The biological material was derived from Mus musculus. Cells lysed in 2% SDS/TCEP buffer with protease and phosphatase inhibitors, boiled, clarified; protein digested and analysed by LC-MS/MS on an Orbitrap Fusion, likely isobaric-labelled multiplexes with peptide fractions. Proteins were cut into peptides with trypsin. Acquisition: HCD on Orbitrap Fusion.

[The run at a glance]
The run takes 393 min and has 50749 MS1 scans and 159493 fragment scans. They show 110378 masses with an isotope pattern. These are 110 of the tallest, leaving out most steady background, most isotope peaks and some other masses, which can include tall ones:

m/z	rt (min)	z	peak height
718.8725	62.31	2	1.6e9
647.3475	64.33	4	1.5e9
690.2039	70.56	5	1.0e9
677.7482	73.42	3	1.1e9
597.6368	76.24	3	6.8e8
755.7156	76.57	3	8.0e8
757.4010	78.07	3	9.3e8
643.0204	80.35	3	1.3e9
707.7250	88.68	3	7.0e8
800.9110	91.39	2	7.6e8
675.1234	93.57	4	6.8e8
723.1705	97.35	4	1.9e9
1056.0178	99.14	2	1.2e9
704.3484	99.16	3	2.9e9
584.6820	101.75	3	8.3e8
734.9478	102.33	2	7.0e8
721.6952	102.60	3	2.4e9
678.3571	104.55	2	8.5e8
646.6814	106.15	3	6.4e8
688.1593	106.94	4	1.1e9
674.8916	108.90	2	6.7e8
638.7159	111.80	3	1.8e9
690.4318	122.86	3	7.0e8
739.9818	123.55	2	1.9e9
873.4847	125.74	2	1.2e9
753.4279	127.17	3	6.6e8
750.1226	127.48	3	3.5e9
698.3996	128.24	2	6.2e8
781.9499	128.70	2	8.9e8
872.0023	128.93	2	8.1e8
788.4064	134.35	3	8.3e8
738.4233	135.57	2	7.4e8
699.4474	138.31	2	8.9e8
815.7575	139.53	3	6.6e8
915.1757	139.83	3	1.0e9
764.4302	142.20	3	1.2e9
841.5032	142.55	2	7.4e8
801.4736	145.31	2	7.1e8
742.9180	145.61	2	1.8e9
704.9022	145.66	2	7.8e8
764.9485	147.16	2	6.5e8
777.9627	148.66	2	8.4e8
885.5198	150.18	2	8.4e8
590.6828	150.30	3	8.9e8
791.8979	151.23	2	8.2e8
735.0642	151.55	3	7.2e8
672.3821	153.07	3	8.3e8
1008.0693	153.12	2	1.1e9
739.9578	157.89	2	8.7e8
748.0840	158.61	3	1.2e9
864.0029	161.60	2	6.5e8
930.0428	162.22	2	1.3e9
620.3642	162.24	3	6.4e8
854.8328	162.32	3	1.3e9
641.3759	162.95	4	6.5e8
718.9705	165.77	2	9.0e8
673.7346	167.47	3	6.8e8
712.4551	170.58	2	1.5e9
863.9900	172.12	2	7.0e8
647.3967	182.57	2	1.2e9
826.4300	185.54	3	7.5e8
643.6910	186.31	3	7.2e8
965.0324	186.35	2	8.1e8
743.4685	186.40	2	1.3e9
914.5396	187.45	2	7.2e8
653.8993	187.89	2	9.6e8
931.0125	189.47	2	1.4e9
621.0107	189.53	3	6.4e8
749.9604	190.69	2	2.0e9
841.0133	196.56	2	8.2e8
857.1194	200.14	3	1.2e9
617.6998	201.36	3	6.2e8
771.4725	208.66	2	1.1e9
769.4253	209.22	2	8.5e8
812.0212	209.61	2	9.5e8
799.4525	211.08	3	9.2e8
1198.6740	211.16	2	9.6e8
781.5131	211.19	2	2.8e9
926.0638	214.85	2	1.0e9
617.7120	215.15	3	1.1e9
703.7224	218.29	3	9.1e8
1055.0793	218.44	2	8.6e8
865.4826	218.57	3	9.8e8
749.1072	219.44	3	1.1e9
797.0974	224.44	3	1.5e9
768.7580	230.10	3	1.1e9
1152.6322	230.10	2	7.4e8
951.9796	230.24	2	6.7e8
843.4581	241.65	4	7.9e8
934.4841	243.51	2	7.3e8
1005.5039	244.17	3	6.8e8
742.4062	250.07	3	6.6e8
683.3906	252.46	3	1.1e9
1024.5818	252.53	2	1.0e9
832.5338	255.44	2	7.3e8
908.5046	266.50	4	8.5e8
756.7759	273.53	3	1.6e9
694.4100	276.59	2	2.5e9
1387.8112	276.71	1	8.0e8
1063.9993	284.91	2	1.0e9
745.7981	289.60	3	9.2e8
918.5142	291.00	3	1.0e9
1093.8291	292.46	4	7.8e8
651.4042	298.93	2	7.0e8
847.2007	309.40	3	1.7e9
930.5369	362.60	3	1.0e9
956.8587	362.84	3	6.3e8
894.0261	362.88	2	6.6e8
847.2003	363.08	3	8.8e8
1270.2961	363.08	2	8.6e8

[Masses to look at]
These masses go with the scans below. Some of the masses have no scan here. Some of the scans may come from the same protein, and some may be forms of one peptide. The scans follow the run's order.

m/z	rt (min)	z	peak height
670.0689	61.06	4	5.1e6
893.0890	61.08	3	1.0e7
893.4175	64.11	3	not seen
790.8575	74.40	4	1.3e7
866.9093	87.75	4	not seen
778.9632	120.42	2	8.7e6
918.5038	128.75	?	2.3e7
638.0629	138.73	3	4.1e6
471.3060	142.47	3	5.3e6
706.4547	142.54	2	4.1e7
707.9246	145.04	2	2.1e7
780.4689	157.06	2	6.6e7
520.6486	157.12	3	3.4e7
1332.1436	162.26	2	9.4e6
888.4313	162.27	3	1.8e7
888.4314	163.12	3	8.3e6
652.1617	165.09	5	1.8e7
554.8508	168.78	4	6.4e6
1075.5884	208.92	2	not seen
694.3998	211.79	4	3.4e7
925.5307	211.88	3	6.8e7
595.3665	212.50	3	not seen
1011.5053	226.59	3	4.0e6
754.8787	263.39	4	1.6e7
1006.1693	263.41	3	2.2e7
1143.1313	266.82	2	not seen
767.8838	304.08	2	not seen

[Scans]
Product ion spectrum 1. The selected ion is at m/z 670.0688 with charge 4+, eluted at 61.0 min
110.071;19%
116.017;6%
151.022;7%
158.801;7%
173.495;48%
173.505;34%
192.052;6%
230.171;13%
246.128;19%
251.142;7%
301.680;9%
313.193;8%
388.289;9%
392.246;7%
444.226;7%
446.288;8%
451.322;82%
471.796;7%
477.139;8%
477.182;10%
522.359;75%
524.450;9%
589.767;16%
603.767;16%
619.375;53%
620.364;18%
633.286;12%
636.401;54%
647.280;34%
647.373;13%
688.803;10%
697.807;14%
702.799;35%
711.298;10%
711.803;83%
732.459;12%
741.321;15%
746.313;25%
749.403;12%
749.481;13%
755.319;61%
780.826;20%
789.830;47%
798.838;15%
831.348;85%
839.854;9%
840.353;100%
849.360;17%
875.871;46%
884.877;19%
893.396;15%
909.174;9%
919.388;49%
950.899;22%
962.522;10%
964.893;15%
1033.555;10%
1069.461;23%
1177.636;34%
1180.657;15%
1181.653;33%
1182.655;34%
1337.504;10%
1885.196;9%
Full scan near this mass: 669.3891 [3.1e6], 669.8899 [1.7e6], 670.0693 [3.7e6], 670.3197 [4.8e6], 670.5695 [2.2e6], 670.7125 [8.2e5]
Peak assignments: immonium H 110.071; b1 392.246; y1 451.322; y2 522.359; b7²⁺ 603.767; y3-NH3 619.375; b3 620.364; y3 636.401; b8²⁺ 647.280; b9-H2O²⁺ 702.799; b9²⁺ 711.803; y4-NH3 732.459; b10-H2O²⁺ 746.313; b4 749.403; y4 749.481; b10²⁺ 755.319; b11-H2O²⁺ 789.830; b11²⁺ 798.838; b12-H2O²⁺ 840.353; b12²⁺ 849.360; b13-H2O²⁺ 875.871; b13²⁺ 884.877; b14²⁺ 964.893; b6 1069.461
Putative IDs:
1. (+304.21)-SLDEC(+57.02)C(+57.02)HSESSTAC(+57.02)LNAK(+304.21) 0.99

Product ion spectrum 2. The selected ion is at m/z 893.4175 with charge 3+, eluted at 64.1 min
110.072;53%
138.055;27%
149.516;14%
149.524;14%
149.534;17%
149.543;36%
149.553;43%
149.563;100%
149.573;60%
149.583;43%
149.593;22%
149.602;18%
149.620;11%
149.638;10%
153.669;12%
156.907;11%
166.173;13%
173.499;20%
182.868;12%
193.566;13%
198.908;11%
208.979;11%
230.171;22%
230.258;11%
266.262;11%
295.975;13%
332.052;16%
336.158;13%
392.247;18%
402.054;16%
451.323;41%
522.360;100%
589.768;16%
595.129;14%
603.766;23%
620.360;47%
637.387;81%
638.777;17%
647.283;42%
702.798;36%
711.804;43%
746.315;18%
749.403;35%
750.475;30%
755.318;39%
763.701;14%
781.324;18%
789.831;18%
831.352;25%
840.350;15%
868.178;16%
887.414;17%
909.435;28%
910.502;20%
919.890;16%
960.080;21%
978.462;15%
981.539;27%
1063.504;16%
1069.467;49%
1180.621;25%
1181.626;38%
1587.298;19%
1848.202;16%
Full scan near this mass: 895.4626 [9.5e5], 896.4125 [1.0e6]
Relative to scan 1, this peptide measures about 0.98 Da heavier. Recurring here: scan 1's b4, b6, b7²⁺, b8²⁺, b9²⁺, b10²⁺, y1 and y2. Moved by the same mass: scan 1's y3 to 637.387, y4 to 750.475.
Peak assignments: immonium H 110.072; b1 392.247; y1 451.323; y2 522.360; b7²⁺ 603.766; b3 620.360; y3 637.387; b8²⁺ 647.283; b9-H2O²⁺ 702.798; b9²⁺ 711.804; b10-H2O²⁺ 746.315; b4 749.403; y4 750.475; b10²⁺ 755.318; b11-H2O²⁺ 789.831; b12-H2O²⁺ 840.350; prec-H2O³⁺ 887.414; b5 909.435; y5 910.502; y6 981.539; b6 1069.467
Putative IDs:
1. (+304.21)-SLDEC(+57.02)C(+57.02)HSESSTAC(+57.02)LN(+0.98)AK(+304.21) 0.99

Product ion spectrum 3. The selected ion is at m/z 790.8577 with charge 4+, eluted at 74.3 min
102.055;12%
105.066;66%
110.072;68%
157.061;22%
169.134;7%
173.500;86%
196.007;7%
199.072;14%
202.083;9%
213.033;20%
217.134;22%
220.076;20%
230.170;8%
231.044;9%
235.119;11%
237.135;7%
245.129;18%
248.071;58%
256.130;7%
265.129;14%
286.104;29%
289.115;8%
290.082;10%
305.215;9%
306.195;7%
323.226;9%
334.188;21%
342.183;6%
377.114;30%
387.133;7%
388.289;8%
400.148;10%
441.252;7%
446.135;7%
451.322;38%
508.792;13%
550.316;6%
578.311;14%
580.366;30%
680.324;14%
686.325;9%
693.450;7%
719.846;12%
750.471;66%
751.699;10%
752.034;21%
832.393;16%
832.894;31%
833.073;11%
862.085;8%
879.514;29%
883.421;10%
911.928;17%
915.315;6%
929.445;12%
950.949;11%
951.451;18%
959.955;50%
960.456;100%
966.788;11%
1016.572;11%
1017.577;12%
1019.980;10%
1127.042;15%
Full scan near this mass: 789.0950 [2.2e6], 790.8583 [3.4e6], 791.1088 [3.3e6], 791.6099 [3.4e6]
Peak assignments: immonium E 102.055; immonium H 110.072; a2 220.076; b2 248.071; int PGT 256.130; int SNS 289.115; intact tag 305.215; int PVH 334.188; int PFP 342.183; b3 377.114; int PEC(+57.02) 387.133; int PFPV 441.252; b4-H2O 446.135; y1 451.322; y6²⁺ 508.792; int PFPVH 578.311; y2 580.366; y3 693.450; y4 750.471; y11²⁺ 832.393; y11²⁺ iso1 832.894; y5 879.514; y14-H2O²⁺ 950.949; y14-H2O²⁺ iso1 951.451; y14²⁺ 959.955; y14²⁺ iso1 960.456; y6 1016.572; y6 iso1 1017.577; y15-NH3²⁺ 1019.980
Putative IDs:
1. SC(+57.02)ESNSPFPVHPGTPEC(+57.02)C(+57.02)THEGLEK(+304.21) 0.90

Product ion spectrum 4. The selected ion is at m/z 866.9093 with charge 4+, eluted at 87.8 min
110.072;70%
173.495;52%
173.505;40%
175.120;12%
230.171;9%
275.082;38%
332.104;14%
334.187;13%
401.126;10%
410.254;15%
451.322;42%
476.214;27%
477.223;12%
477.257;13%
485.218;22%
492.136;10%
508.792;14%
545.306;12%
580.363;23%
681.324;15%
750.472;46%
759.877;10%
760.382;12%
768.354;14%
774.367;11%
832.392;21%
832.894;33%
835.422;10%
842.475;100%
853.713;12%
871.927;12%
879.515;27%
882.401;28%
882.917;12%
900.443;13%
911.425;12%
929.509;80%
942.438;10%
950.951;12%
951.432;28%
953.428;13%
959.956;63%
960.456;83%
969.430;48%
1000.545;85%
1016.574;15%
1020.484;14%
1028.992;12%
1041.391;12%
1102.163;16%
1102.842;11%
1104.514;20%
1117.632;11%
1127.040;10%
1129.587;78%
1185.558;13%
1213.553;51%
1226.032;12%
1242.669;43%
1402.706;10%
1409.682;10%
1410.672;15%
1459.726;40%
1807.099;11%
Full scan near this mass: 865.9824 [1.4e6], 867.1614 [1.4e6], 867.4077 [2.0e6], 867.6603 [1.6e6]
Relative to scan 3, this peptide measures about 304.21 Da heavier. The peaks in common include that scan's y1, y2, y4, y5, y6, y6²⁺, y11²⁺ and y14²⁺. Moved by the same mass: scan 3's b3 to 681.324.
Peak assignments: immonium H 110.072; int PVH 334.187; y1 451.322; y6²⁺ 508.792; y2 580.363; b3 681.324; y4 750.472; b4 768.354; y11²⁺ 832.392; y11²⁺ iso1 832.894; y5 879.515; b5 882.401; y12²⁺ 882.917; y13²⁺ 911.425; y14-H2O²⁺ 950.951; y14²⁺ 959.956; y14²⁺ iso1 960.456; b6 969.430; y6 1016.574; y7 1117.632; a8 1185.558; b8 1213.553; b10 1409.682
Putative IDs:
1. (+304.21)-SC(+57.02)ESNSPFPVHPGTPEC(+57.02)C(+57.02)THEGLEK(+304.21) 0.99

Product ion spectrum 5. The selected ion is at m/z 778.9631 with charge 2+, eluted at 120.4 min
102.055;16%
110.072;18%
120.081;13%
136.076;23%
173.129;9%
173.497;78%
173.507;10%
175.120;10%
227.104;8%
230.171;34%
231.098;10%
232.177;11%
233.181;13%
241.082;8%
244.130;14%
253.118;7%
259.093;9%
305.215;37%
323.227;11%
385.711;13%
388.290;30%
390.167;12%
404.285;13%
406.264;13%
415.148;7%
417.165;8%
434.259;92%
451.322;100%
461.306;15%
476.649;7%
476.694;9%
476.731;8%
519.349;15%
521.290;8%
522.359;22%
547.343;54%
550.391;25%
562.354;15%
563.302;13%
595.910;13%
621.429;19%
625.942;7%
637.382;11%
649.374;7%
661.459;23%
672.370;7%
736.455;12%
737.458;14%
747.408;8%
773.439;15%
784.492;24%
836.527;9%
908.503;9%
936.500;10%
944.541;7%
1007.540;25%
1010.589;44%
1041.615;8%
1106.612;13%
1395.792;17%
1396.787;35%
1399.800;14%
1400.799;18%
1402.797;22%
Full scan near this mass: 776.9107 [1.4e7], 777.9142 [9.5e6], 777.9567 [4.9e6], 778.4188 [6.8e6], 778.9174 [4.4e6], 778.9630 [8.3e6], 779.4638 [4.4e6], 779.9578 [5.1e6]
Peak assignments: immonium E 102.055; immonium Y 136.076; intact tag 305.215; int PEY 390.167; a1 406.264; b1 434.259; y1 451.322; a2 519.349; b2 547.343; y2 550.391; y3 621.429; b4 773.439; y4 784.492; a5 908.503; b5 936.500; b6 1007.540; y6 1010.589; b7 1106.612
Putative IDs:
1. (+304.21)-ELPEYAVK(+304.21) 0.99

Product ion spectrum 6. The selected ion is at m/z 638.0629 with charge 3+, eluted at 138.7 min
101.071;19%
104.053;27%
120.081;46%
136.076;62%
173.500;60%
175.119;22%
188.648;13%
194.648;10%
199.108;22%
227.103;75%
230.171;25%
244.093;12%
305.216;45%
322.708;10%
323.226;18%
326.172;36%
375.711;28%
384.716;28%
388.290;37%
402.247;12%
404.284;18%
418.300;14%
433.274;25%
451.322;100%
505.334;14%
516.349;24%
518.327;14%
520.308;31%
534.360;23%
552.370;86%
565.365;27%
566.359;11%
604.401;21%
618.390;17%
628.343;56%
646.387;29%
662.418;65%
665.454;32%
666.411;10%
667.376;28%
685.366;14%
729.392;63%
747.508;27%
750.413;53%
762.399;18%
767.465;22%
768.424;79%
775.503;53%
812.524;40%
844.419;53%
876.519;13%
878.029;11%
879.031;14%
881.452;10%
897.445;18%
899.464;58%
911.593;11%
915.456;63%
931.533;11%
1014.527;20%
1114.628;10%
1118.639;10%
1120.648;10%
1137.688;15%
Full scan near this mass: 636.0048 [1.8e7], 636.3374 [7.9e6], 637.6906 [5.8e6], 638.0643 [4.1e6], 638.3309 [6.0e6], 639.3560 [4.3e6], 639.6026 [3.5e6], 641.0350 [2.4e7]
Peak assignments: immonium Q 101.071; immonium F 120.081; intact tag 305.216; b3-H2O²⁺ 322.708; int PEV 326.172; y1 451.322; b2-H2O 516.349; b2 534.360; y2 552.370; b3 662.418; y3 665.454; a4 747.508; b4 775.503; y4 812.524; y5 911.593; y7 1137.688
Putative IDs:
1. K(+304.21)TQIPEVFLTK(+304.21) 0.99

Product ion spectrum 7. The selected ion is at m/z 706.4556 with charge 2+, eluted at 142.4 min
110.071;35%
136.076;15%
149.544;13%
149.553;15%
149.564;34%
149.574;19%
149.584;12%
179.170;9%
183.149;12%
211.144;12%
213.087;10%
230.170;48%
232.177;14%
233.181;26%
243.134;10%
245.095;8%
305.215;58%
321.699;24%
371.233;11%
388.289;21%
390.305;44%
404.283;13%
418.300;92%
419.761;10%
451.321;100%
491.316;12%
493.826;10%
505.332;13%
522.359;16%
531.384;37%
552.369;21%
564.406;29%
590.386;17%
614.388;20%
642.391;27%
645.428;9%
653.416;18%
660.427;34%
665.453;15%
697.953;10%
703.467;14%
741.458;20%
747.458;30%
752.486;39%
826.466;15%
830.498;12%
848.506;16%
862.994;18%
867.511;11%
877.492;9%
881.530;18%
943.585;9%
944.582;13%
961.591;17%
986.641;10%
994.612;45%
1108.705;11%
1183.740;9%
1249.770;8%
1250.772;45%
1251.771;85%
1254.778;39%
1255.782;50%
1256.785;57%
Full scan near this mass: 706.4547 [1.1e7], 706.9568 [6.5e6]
Peak assignments: intact tag 305.215; a1 390.305; b1 418.300; y1 451.321; b2 531.384; y2 564.406; b3 660.427; y3 665.453; b4 747.458; y4 752.486; b5-H2O 830.498; b5 848.506; y5 881.530; b6-H2O 943.585; b6 961.591; y6 994.612
Putative IDs:
1. (+304.21)-ILESTLK(+304.21) 0.99

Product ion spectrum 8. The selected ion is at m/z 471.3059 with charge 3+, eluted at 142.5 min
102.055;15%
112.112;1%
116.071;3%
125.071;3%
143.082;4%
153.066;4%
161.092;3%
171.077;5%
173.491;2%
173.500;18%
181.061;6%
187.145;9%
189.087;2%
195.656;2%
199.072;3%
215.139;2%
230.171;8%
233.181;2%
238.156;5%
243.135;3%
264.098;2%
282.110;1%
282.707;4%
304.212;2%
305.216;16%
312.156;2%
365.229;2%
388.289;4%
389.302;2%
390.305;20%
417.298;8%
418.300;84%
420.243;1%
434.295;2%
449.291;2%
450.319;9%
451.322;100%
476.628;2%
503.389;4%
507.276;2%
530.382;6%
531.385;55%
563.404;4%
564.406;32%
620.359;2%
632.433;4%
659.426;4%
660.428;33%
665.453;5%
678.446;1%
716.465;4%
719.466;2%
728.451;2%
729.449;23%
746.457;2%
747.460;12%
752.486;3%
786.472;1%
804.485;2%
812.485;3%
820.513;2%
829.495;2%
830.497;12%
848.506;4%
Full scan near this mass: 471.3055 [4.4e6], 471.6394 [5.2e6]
Same neutral mass as scan 7, in a different charge state and at about the same time. The peaks in common include that scan's b2, b3, b4, b5, y1, y2, y3 and y4.
Peak assignments: immonium E 102.055; int ST-CO 161.092; int ST-H2O 171.077; int TL-CO 187.145; int ST 189.087; int TL 215.139; int LE 243.135; y2²⁺ 282.707; intact tag 305.216; a1 390.305; b1 418.300; y1-NH3 434.295; y1 451.322; a2 503.389; b2 531.385; y2 564.406; a3 632.433; b3 660.428; y3 665.453; a4 719.466; b4-H2O 729.449; b4 747.460; y4 752.486; a5 820.513; b5-H2O 830.497; b5 848.506
Putative IDs:
1. (+304.21)-ILESTLK(+304.21) 0.98

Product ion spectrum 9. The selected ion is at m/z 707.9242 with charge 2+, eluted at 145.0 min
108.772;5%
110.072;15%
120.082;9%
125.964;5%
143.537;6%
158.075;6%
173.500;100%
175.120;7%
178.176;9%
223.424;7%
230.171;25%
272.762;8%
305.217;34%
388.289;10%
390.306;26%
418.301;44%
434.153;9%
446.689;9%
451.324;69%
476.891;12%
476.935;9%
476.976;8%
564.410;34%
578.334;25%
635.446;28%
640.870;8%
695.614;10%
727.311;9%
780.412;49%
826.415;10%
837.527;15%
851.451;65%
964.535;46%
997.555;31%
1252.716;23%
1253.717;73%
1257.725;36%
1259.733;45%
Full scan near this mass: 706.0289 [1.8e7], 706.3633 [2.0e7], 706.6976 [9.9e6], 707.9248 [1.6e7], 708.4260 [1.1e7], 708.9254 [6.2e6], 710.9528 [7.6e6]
Peak assignments: intact tag 305.217; a1 390.306; b1 418.301; int C(+57.02)MAA 434.153; y1 451.324; y2 564.410; b2 578.334; y3 635.446; b4 780.412; y5 837.527; b5 851.451; b6 964.535; y6 997.555
Putative IDs:
1. (+304.21)-LC(+57.02)MAALK(+304.21) 0.99

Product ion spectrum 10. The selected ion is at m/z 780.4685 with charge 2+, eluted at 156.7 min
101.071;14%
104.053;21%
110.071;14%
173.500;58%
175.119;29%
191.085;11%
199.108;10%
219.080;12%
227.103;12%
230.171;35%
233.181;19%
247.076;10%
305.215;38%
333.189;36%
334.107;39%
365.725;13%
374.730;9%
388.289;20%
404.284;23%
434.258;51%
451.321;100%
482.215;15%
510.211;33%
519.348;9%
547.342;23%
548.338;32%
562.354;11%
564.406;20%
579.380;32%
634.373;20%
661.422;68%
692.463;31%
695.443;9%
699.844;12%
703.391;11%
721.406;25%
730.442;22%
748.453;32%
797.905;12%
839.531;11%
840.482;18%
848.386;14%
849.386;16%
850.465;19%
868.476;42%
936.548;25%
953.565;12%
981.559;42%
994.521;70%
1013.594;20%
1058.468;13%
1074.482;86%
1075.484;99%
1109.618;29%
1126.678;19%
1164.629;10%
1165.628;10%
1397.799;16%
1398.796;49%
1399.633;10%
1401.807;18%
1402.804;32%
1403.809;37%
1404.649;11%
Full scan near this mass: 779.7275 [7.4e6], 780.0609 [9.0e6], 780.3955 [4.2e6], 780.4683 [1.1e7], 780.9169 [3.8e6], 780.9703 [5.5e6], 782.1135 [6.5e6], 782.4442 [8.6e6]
Peak assignments: immonium Q 101.071; intact tag 305.215; b1 434.258; y1 451.321; a2 519.348; b2 547.342; y2-NH3 562.354; y2 579.380; b3 634.373; y3 692.463; b4-H2O 703.391; b4 721.406; y4 839.531; a5 840.482; b5-H2O 850.465; b5 868.476; a6 953.565; b6 981.559; y6 1013.594; b7 1109.618; y7 1126.678
Putative IDs:
1. (+304.21)-ELSSFIQK(+304.21) 0.99
Looks chimeric with: (+304.21)-VSGISMDVAVPENTGQDSAR, 3+, precursor 779.73. Ions: y1 175.119; y3 333.189; b3 548.338; b4 661.422; b5 748.453; y8 848.386; b7 994.521; y10 1074.482; b9 1164.629

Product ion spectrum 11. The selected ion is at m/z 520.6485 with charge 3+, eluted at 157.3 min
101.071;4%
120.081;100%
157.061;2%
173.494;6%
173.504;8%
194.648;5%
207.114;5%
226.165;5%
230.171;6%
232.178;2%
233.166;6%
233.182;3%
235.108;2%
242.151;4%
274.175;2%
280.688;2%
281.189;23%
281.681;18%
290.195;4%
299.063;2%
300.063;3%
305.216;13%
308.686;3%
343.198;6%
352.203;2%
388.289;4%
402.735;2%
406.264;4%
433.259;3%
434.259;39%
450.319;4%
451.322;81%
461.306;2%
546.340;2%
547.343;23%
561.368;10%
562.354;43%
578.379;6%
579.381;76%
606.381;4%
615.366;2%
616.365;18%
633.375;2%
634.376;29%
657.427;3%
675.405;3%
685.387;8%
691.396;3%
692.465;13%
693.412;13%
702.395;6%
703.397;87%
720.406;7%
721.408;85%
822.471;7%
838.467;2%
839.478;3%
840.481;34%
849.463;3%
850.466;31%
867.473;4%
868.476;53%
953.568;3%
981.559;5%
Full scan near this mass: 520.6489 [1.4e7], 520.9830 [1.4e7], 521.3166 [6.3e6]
Same neutral mass as scan 10, at another charge. The peaks in common include scan 10's b2, b3, b4, b5, b6, y1, y2 and y3.
Peak assignments: immonium Q 101.071; immonium F 120.081; int SF-CO 207.114; y1²⁺ 226.165; int SF 235.108; int IQ 242.151; y2-NH3²⁺ 281.681; y2²⁺ 290.195; intact tag 305.216; a1 406.264; b1 434.259; y1 451.322; b2 547.343; y2-H2O 561.368; y2-NH3 562.354; y2 579.381; a3 606.381; b3-H2O 616.365; b3 634.376; y3 692.465; a4 693.412; b4-H2O 703.397; b4 721.408; a5 840.481; b5-H2O 850.466; b5 868.476; a6 953.568; b6 981.559
Putative IDs:
1. (+304.21)-ELSSFIQK(+304.21) 0.99

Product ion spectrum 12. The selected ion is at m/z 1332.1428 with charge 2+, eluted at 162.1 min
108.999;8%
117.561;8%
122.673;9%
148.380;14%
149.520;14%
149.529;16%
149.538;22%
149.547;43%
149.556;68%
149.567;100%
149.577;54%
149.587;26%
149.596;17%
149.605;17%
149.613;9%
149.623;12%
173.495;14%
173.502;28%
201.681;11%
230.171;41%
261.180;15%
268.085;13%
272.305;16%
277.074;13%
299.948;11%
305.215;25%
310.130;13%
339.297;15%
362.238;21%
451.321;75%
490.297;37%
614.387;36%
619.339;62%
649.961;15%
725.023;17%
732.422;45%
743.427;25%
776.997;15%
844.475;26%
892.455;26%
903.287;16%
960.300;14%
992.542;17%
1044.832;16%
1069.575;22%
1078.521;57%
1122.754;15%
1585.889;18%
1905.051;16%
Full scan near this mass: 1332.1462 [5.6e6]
Peak assignments: intact tag 305.215; b1 362.238; y1 451.321; b2 490.297; y2 614.387; b3 619.339; b4 732.422; y3 743.427; y4 844.475; b5 892.455; b7 1078.521
Putative IDs:
1. (+304.21)-GQELC(+57.02)ADYSENTFTEYK(+304.21) 0.99

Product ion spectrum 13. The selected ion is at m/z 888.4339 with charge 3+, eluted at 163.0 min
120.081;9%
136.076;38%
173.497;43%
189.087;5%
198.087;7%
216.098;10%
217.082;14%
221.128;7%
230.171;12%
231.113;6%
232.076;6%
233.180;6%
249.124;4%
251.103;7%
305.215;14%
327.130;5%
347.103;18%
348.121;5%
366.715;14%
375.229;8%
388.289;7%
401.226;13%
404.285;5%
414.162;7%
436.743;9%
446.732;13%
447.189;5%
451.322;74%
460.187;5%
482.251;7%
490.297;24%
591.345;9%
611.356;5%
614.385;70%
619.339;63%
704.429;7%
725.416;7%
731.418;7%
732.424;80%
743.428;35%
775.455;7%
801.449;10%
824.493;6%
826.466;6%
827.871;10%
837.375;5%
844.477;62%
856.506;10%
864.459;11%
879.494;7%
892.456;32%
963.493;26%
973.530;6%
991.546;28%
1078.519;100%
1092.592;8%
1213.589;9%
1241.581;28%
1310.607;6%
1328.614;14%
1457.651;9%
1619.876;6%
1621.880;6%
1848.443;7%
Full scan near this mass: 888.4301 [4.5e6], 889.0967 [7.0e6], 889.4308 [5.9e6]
Same neutral mass as scan 12, at another charge. Shared peaks include that scan's b3, b4, b5, b7, y1, y2, y3 and y4.
Peak assignments: immonium F 120.081; immonium Y 136.076; int SE-CO 189.087; int NT-H2O 198.087; int NT 216.098; int SE 217.082; int TF-CO 221.128; int TF-H2O 231.113; int C(+57.02)A 232.076; int TF 249.124; int YS 251.103; intact tag 305.215; int C(+57.02)AD 347.103; y1 451.322; int LC(+57.02)AD 460.187; b2 490.297; a3 591.345; y2 614.385; b3 619.339; a4 704.429; y3-H2O 725.416; b4 732.424; y3 743.428; y4-H2O 826.466; y4 844.477; a5 864.459; b5 892.456; b6 963.493; y5-H2O 973.530; y5 991.546; b7 1078.519; y6 1092.592; a8 1213.589; b8 1241.581; b9-H2O 1310.607; b9 1328.614; b10 1457.651
Putative IDs:
1. (+304.21)-GQELC(+57.02)ADYSENTFTEYK(+304.21) 0.99

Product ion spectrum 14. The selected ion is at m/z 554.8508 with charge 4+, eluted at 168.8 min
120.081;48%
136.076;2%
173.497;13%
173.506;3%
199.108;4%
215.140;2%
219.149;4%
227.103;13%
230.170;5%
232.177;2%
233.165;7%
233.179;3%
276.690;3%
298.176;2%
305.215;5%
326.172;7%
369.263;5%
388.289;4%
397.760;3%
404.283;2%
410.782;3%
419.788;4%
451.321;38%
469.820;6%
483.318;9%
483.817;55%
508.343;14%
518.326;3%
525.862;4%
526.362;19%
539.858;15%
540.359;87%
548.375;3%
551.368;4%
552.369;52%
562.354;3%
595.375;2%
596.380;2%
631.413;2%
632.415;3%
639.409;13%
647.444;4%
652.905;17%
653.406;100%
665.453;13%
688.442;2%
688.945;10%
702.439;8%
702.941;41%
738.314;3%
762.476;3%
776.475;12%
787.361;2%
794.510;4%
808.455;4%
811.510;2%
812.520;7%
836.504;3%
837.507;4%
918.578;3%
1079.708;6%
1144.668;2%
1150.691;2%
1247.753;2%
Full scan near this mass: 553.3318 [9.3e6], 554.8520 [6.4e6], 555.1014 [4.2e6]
Compared with scan 6, the neutral mass is about 304.21 Da heavier. Shared peaks include scan 6's y1, y2, y3 and y4. Shifted by that mass: that scan's b4 to 1079.708.
Peak assignments: immonium F 120.081; int PE-CO 199.108; int LT 215.140; int PE 227.103; y2²⁺ 276.690; intact tag 305.215; int PEV 326.172; b1²⁺ 369.263; y4-H2O²⁺ 397.760; b2-H2O²⁺ 410.782; b2²⁺ 419.788; y1 451.321; b3²⁺ 483.817; b4²⁺ 540.359; y2 552.369; y3-H2O 647.444; b6²⁺ 653.406; y3 665.453; b7²⁺ 702.941; b8²⁺ 776.475; y4-H2O 794.510; y4 812.520; b4 1079.708
Putative IDs:
1. (+304.21)-K(+304.21)TQIPEVFLTK(+304.21) 0.99

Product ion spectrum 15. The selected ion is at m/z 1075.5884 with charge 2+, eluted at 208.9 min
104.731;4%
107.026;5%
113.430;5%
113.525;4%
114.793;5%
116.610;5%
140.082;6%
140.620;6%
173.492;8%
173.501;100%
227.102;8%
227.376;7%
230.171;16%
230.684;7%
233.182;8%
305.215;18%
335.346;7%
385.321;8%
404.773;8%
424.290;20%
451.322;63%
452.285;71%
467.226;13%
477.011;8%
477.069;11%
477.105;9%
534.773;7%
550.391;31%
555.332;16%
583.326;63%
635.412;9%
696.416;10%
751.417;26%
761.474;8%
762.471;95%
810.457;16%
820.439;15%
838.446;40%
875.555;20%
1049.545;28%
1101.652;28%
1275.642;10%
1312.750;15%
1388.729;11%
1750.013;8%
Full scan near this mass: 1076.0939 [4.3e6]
Peak assignments: int PE 227.102; intact tag 305.215; a1 424.290; y1 451.322; b1 452.285; int PASPN 467.226; y2 550.391; a2 555.332; b2 583.326; b4 751.417; y4 762.471; a5 810.457; b5-H2O 820.439; b5 838.446; y5 875.555; b7 1049.545; y7 1101.652; b9 1275.642; y9 1312.750; b10 1388.729
Putative IDs:
1. (+304.21)-FMPASPNPELPDVK(+304.21) 0.99

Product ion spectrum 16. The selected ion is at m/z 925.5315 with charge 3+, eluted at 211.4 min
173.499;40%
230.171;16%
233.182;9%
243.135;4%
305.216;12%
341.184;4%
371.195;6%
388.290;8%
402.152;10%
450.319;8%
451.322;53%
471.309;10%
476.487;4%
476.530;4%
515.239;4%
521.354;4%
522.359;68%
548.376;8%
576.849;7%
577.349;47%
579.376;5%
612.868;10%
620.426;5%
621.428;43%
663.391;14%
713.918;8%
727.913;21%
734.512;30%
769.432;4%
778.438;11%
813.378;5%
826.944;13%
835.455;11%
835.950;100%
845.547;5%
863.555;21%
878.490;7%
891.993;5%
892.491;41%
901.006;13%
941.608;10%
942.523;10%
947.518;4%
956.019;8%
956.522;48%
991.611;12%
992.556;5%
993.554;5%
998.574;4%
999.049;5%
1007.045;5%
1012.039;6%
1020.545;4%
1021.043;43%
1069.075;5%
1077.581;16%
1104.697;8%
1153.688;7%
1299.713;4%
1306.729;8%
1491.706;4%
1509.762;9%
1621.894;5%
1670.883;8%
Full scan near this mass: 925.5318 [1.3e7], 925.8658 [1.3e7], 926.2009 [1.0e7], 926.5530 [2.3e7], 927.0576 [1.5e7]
Peak assignments: int EL 243.135; intact tag 305.216; int LQE 371.195; y1 451.322; b3²⁺ 471.309; y2 522.359; b5²⁺ 577.349; b6²⁺ 612.868; y3 621.428; b7²⁺ 663.391; b8²⁺ 727.913; y4 734.512; b9-H2O²⁺ 769.432; b9²⁺ 778.438; b10-H2O²⁺ 826.944; b10²⁺ 835.950; y5-H2O 845.547; y5 863.555; b11²⁺ 892.491; b3 941.608; b12-H2O²⁺ 947.518; b12²⁺ 956.522; y6 991.611; b13-H2O²⁺ 1012.039; b13²⁺ 1021.043; b14-NH3²⁺ 1069.075; b14²⁺ 1077.581; y7 1104.697; b5 1153.688; y12 1621.894; b10 1670.883
Putative IDs:
1. (+304.21)-GK(+304.21)FPDATETDLQELVAK(+304.21) 0.99

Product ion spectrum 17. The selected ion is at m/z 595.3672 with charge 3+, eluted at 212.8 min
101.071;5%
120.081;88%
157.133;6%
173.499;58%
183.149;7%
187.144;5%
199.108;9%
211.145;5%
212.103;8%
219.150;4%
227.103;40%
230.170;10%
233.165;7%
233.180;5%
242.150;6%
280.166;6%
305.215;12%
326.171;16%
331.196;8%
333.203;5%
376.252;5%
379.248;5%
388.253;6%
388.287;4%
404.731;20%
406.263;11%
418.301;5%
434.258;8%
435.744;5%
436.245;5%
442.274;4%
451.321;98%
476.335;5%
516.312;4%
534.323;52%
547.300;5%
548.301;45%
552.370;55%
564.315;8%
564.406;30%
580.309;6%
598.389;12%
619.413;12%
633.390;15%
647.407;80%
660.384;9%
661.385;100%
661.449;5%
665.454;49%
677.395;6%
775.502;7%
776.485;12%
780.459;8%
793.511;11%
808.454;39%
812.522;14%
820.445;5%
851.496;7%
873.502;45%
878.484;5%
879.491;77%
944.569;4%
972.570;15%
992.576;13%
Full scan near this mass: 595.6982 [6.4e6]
Relative to scan 6, this peptide measures about 128.09 Da lighter. Recurring here: scan 6's y1, y2, y3 and y4. Moved by the same mass: that scan's b2 to 406.263 (b1 here), b3 to 534.323 (b2 here), b4 to 647.407 (b3 here).
Peak assignments: immonium Q 101.071; immonium F 120.081; int IP-CO 183.149; int PE-CO 199.108; int IP 211.145; int PE 227.103; int QI 242.150; intact tag 305.215; int PEV 326.171; b1 406.263; y1 451.321; b2-H2O 516.312; b2 534.323; y2 552.370; a3 619.413; b3 647.407; y3 665.454; y4 812.522; b5 873.502; b6 972.570
Putative IDs:
1. (+304.21)-TQIPEVFLTK(+304.21) 0.99

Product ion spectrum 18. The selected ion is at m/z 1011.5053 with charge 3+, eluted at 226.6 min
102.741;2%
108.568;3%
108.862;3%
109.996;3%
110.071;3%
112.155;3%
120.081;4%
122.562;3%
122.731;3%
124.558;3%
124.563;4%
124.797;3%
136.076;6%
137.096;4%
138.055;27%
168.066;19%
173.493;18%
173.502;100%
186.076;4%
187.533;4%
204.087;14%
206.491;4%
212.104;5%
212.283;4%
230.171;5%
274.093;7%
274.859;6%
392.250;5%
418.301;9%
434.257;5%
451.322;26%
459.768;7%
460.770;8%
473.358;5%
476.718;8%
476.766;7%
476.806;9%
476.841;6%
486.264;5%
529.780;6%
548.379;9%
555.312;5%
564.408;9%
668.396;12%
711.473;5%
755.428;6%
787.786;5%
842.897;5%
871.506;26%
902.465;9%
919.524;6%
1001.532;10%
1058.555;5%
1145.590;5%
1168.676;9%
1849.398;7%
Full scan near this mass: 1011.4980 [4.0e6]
Peak assignments: immonium F 120.081; immonium Y 136.076; b1 392.250; y1 451.322; b2 555.312; y2 564.408; b3 668.396; y3 711.473; b4 755.428; y4 871.506; b5 902.465; b6 1001.532; b7 1058.555; b8 1145.590; y7 1168.676
Putative IDs:
1. (+304.21)-SYLSM(+15.99)VGSC(+57.02)C(+57.02)TSPNPTVC(+57.02)FLK(+304.21) 0.90

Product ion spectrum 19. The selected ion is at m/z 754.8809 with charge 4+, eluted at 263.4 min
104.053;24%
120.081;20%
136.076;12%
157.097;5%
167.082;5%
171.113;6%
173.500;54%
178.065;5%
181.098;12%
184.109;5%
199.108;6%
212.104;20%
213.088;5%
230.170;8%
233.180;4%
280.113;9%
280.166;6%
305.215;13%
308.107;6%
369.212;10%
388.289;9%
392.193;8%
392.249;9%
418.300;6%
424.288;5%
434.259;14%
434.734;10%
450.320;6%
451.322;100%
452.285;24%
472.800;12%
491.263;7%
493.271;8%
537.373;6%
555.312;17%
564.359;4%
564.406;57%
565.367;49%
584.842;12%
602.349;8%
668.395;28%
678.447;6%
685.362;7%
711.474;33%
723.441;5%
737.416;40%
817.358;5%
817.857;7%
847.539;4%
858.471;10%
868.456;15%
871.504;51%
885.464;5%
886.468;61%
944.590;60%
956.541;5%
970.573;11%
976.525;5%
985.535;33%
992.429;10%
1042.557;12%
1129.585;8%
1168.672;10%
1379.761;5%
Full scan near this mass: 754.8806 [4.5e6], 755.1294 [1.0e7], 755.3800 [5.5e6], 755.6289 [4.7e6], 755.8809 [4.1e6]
Compared with scan 18, this peptide measures about 16.00 Da lighter. Recurring here: scan 18's b1, b2, b3, y1, y2, y3, y4 and y7. Shifted by that mass: that scan's b5 to 886.468, b6 to 985.535, b7 to 1042.557, b8 to 1129.585.
Peak assignments: immonium M 104.053; immonium F 120.081; immonium Y 136.076; int VG 157.097; int PT-CO 171.113; int PT-H2O 181.098; int PN-CO 184.109; int PT 199.108; int PN 212.104; int C(+57.02)F-CO 280.113; intact tag 305.215; int C(+57.02)F 308.107; b1 392.249; y1 451.322; b2 555.312; y2 564.406; y7²⁺ 584.842; b3 668.395; y3 711.474; b4-H2O 737.416; a5 858.471; b5-H2O 868.456; y4 871.504; b5 886.468; y5 970.573; b6 985.535; b7 1042.557; b8 1129.585; y7 1168.672; y9 1379.761
Putative IDs:
1. (+304.21)-SYLSMVGSC(+57.02)C(+57.02)TSPNPTVC(+57.02)FLK(+304.21) 0.99

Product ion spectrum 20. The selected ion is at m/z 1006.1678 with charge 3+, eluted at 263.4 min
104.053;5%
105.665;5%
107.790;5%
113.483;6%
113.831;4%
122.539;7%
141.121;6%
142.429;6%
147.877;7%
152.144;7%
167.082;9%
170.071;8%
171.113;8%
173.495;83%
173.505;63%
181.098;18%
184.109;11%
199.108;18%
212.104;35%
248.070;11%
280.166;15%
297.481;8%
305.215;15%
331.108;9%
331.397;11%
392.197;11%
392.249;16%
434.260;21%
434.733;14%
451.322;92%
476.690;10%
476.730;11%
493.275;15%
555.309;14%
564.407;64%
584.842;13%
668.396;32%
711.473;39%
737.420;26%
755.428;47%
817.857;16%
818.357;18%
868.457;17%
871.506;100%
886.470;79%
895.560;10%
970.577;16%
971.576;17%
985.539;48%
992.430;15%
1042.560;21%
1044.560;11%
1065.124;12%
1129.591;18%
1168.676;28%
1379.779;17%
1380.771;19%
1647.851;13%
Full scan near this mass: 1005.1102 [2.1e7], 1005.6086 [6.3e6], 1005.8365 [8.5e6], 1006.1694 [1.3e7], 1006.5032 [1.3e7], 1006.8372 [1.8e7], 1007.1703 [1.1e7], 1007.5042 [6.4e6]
The same neutral mass as scan 19, in a different charge state and at about the same time. Recurring here: scan 19's y1, y2, y3, y4, y5, y7, y7²⁺ and y9.
Peak assignments: immonium M 104.053; int PT-CO 171.113; int PT-H2O 181.098; int PN-CO 184.109; int PT 199.108; int PN 212.104; int SC(+57.02) 248.070; intact tag 305.215; b1 392.249; y1 451.322; b2 555.309; y2 564.407; y7²⁺ 584.842; b3 668.396; y3 711.473; b4-H2O 737.420; b4 755.428; b5-H2O 868.457; y4 871.506; b5 886.470; y5 970.577; y5 iso1 971.576; b6 985.539; b7 1042.560; b8 1129.591; y7 1168.676; y9 1379.779; y9 iso1 1380.771
Putative IDs:
1. (+304.21)-SYLSMVGSC(+57.02)C(+57.02)TSPNPTVC(+57.02)FLK(+304.21) 0.99

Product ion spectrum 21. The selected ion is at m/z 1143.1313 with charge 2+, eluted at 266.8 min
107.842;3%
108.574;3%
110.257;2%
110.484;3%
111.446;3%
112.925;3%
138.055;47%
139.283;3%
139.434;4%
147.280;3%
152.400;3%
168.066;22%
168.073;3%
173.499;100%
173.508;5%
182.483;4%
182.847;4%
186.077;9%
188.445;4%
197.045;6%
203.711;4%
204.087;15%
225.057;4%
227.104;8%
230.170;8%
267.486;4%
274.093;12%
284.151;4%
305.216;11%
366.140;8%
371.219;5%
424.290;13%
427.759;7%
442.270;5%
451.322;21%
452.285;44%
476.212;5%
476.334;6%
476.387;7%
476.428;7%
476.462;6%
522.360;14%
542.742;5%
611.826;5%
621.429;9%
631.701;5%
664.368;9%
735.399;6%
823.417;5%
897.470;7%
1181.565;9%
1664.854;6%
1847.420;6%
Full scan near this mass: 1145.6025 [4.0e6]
Compared with scan 16, the neutral mass is about 489.32 Da lighter. Recurring here: scan 16's y1, y2 and y3. Moved by the same mass: that scan's b3 to 452.285 (b1 here), b5 to 664.368 (b3 here), b10 to 1181.565 (b8 here).
Peak assignments: intact tag 305.216; a1 424.290; y1 451.322; b1 452.285; y2 522.360; y3 621.429; b3 664.368; b4 735.399; b8 1181.565; b12 1664.854
Putative IDs:
1. (+304.21)-FPDATETDLQELVAK(+304.21) 0.99

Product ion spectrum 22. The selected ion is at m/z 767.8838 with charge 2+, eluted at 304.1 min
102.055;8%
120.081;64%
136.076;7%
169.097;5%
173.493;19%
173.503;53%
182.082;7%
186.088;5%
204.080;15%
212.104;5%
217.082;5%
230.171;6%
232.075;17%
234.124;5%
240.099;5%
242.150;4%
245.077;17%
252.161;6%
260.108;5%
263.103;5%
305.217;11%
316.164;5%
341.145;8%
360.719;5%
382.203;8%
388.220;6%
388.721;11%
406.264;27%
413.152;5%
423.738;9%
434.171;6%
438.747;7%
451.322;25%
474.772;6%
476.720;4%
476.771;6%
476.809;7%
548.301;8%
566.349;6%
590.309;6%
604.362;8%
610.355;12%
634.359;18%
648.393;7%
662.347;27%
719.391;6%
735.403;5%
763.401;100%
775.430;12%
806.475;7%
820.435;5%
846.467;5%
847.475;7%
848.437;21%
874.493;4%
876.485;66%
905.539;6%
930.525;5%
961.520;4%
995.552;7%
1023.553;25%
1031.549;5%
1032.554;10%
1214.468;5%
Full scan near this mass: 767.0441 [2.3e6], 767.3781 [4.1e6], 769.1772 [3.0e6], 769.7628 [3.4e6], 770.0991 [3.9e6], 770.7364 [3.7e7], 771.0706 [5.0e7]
Peak assignments: immonium E 102.055; immonium F 120.081; immonium Y 136.076; y1 182.082; intact tag 305.217; b1 406.264; y3 413.152; b3 634.359; a4 735.403; b4 763.401; b5 876.485; b6 1023.553
Putative IDs:
1. (+304.21)-TPMEIFVC(+57.02)AY 0.99

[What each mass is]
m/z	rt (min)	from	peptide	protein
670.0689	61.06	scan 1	(+304.21)-SLDEC(+57.02)C(+57.02)HSESSTAC(+57.02)LNAK(+304.21)	GC of Bos taurus, a contaminant
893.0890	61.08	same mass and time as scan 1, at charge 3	(+304.21)-SLDEC(+57.02)C(+57.02)HSESSTAC(+57.02)LNAK(+304.21)	GC of Bos taurus, a contaminant
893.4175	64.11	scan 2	(+304.21)-SLDEC(+57.02)C(+57.02)HSESSTAC(+57.02)LN(+0.98)AK(+304.21)	GC of Bos taurus, a contaminant
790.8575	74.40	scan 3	SC(+57.02)ESNSPFPVHPGTPEC(+57.02)C(+57.02)THEGLEK(+304.21)	GC of Bos taurus, a contaminant
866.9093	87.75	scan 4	(+304.21)-SC(+57.02)ESNSPFPVHPGTPEC(+57.02)C(+57.02)THEGLEK(+304.21)	GC of Bos taurus, a contaminant
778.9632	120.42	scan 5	(+304.21)-ELPEYAVK(+304.21)	GC of Bos taurus, a contaminant
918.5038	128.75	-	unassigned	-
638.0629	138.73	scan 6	K(+304.21)TQIPEVFLTK(+304.21)	GC of Bos taurus, a contaminant
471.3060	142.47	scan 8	(+304.21)-ILESTLK(+304.21)	GC of Bos taurus, a contaminant
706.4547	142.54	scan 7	(+304.21)-ILESTLK(+304.21)	GC of Bos taurus, a contaminant
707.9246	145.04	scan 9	(+304.21)-LC(+57.02)MAALK(+304.21)	GC of Bos taurus, a contaminant
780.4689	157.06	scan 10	(+304.21)-ELSSFIQK(+304.21)	GC of Bos taurus, a contaminant
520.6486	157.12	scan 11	(+304.21)-ELSSFIQK(+304.21)	GC of Bos taurus, a contaminant
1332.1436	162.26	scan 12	(+304.21)-GQELC(+57.02)ADYSENTFTEYK(+304.21)	GC of Bos taurus, a contaminant
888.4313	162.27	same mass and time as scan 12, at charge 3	(+304.21)-GQELC(+57.02)ADYSENTFTEYK(+304.21)	GC of Bos taurus, a contaminant
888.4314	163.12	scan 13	(+304.21)-GQELC(+57.02)ADYSENTFTEYK(+304.21)	GC of Bos taurus, a contaminant
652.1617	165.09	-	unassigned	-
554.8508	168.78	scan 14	(+304.21)-K(+304.21)TQIPEVFLTK(+304.21)	GC of Bos taurus, a contaminant
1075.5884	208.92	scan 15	(+304.21)-FMPASPNPELPDVK(+304.21)	GC of Bos taurus, a contaminant
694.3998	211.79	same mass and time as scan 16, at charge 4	(+304.21)-GK(+304.21)FPDATETDLQELVAK(+304.21)	GC of Bos taurus, a contaminant
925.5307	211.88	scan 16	(+304.21)-GK(+304.21)FPDATETDLQELVAK(+304.21)	GC of Bos taurus, a contaminant
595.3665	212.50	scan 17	(+304.21)-TQIPEVFLTK(+304.21)	GC of Bos taurus, a contaminant
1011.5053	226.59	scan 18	(+304.21)-SYLSM(+15.99)VGSC(+57.02)C(+57.02)TSPNPTVC(+57.02)FLK(+304.21)	GC of Bos taurus, a contaminant
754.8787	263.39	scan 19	(+304.21)-SYLSMVGSC(+57.02)C(+57.02)TSPNPTVC(+57.02)FLK(+304.21)	GC of Bos taurus, a contaminant
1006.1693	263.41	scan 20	(+304.21)-SYLSMVGSC(+57.02)C(+57.02)TSPNPTVC(+57.02)FLK(+304.21)	GC of Bos taurus, a contaminant
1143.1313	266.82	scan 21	(+304.21)-FPDATETDLQELVAK(+304.21)	GC of Bos taurus, a contaminant
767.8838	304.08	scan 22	(+304.21)-TPMEIFVC(+57.02)AY	GC of Bos taurus, a contaminant

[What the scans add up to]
- Scans 1, 2, 3, 4, 5, 6, 7, 8, 9, 10, 11, 12, 13, 14, 15, 16, 17, 18, 19, 20, 21 and 22: 14 peptides of Vitamin D-binding protein (GC, Q3MHN5, Bos taurus), a common contaminant. These scans cover residues 95-119, 121-127, 181-201, 276-283, 303-326, 352-387, 394-418 and 427-443 of its 474 residues.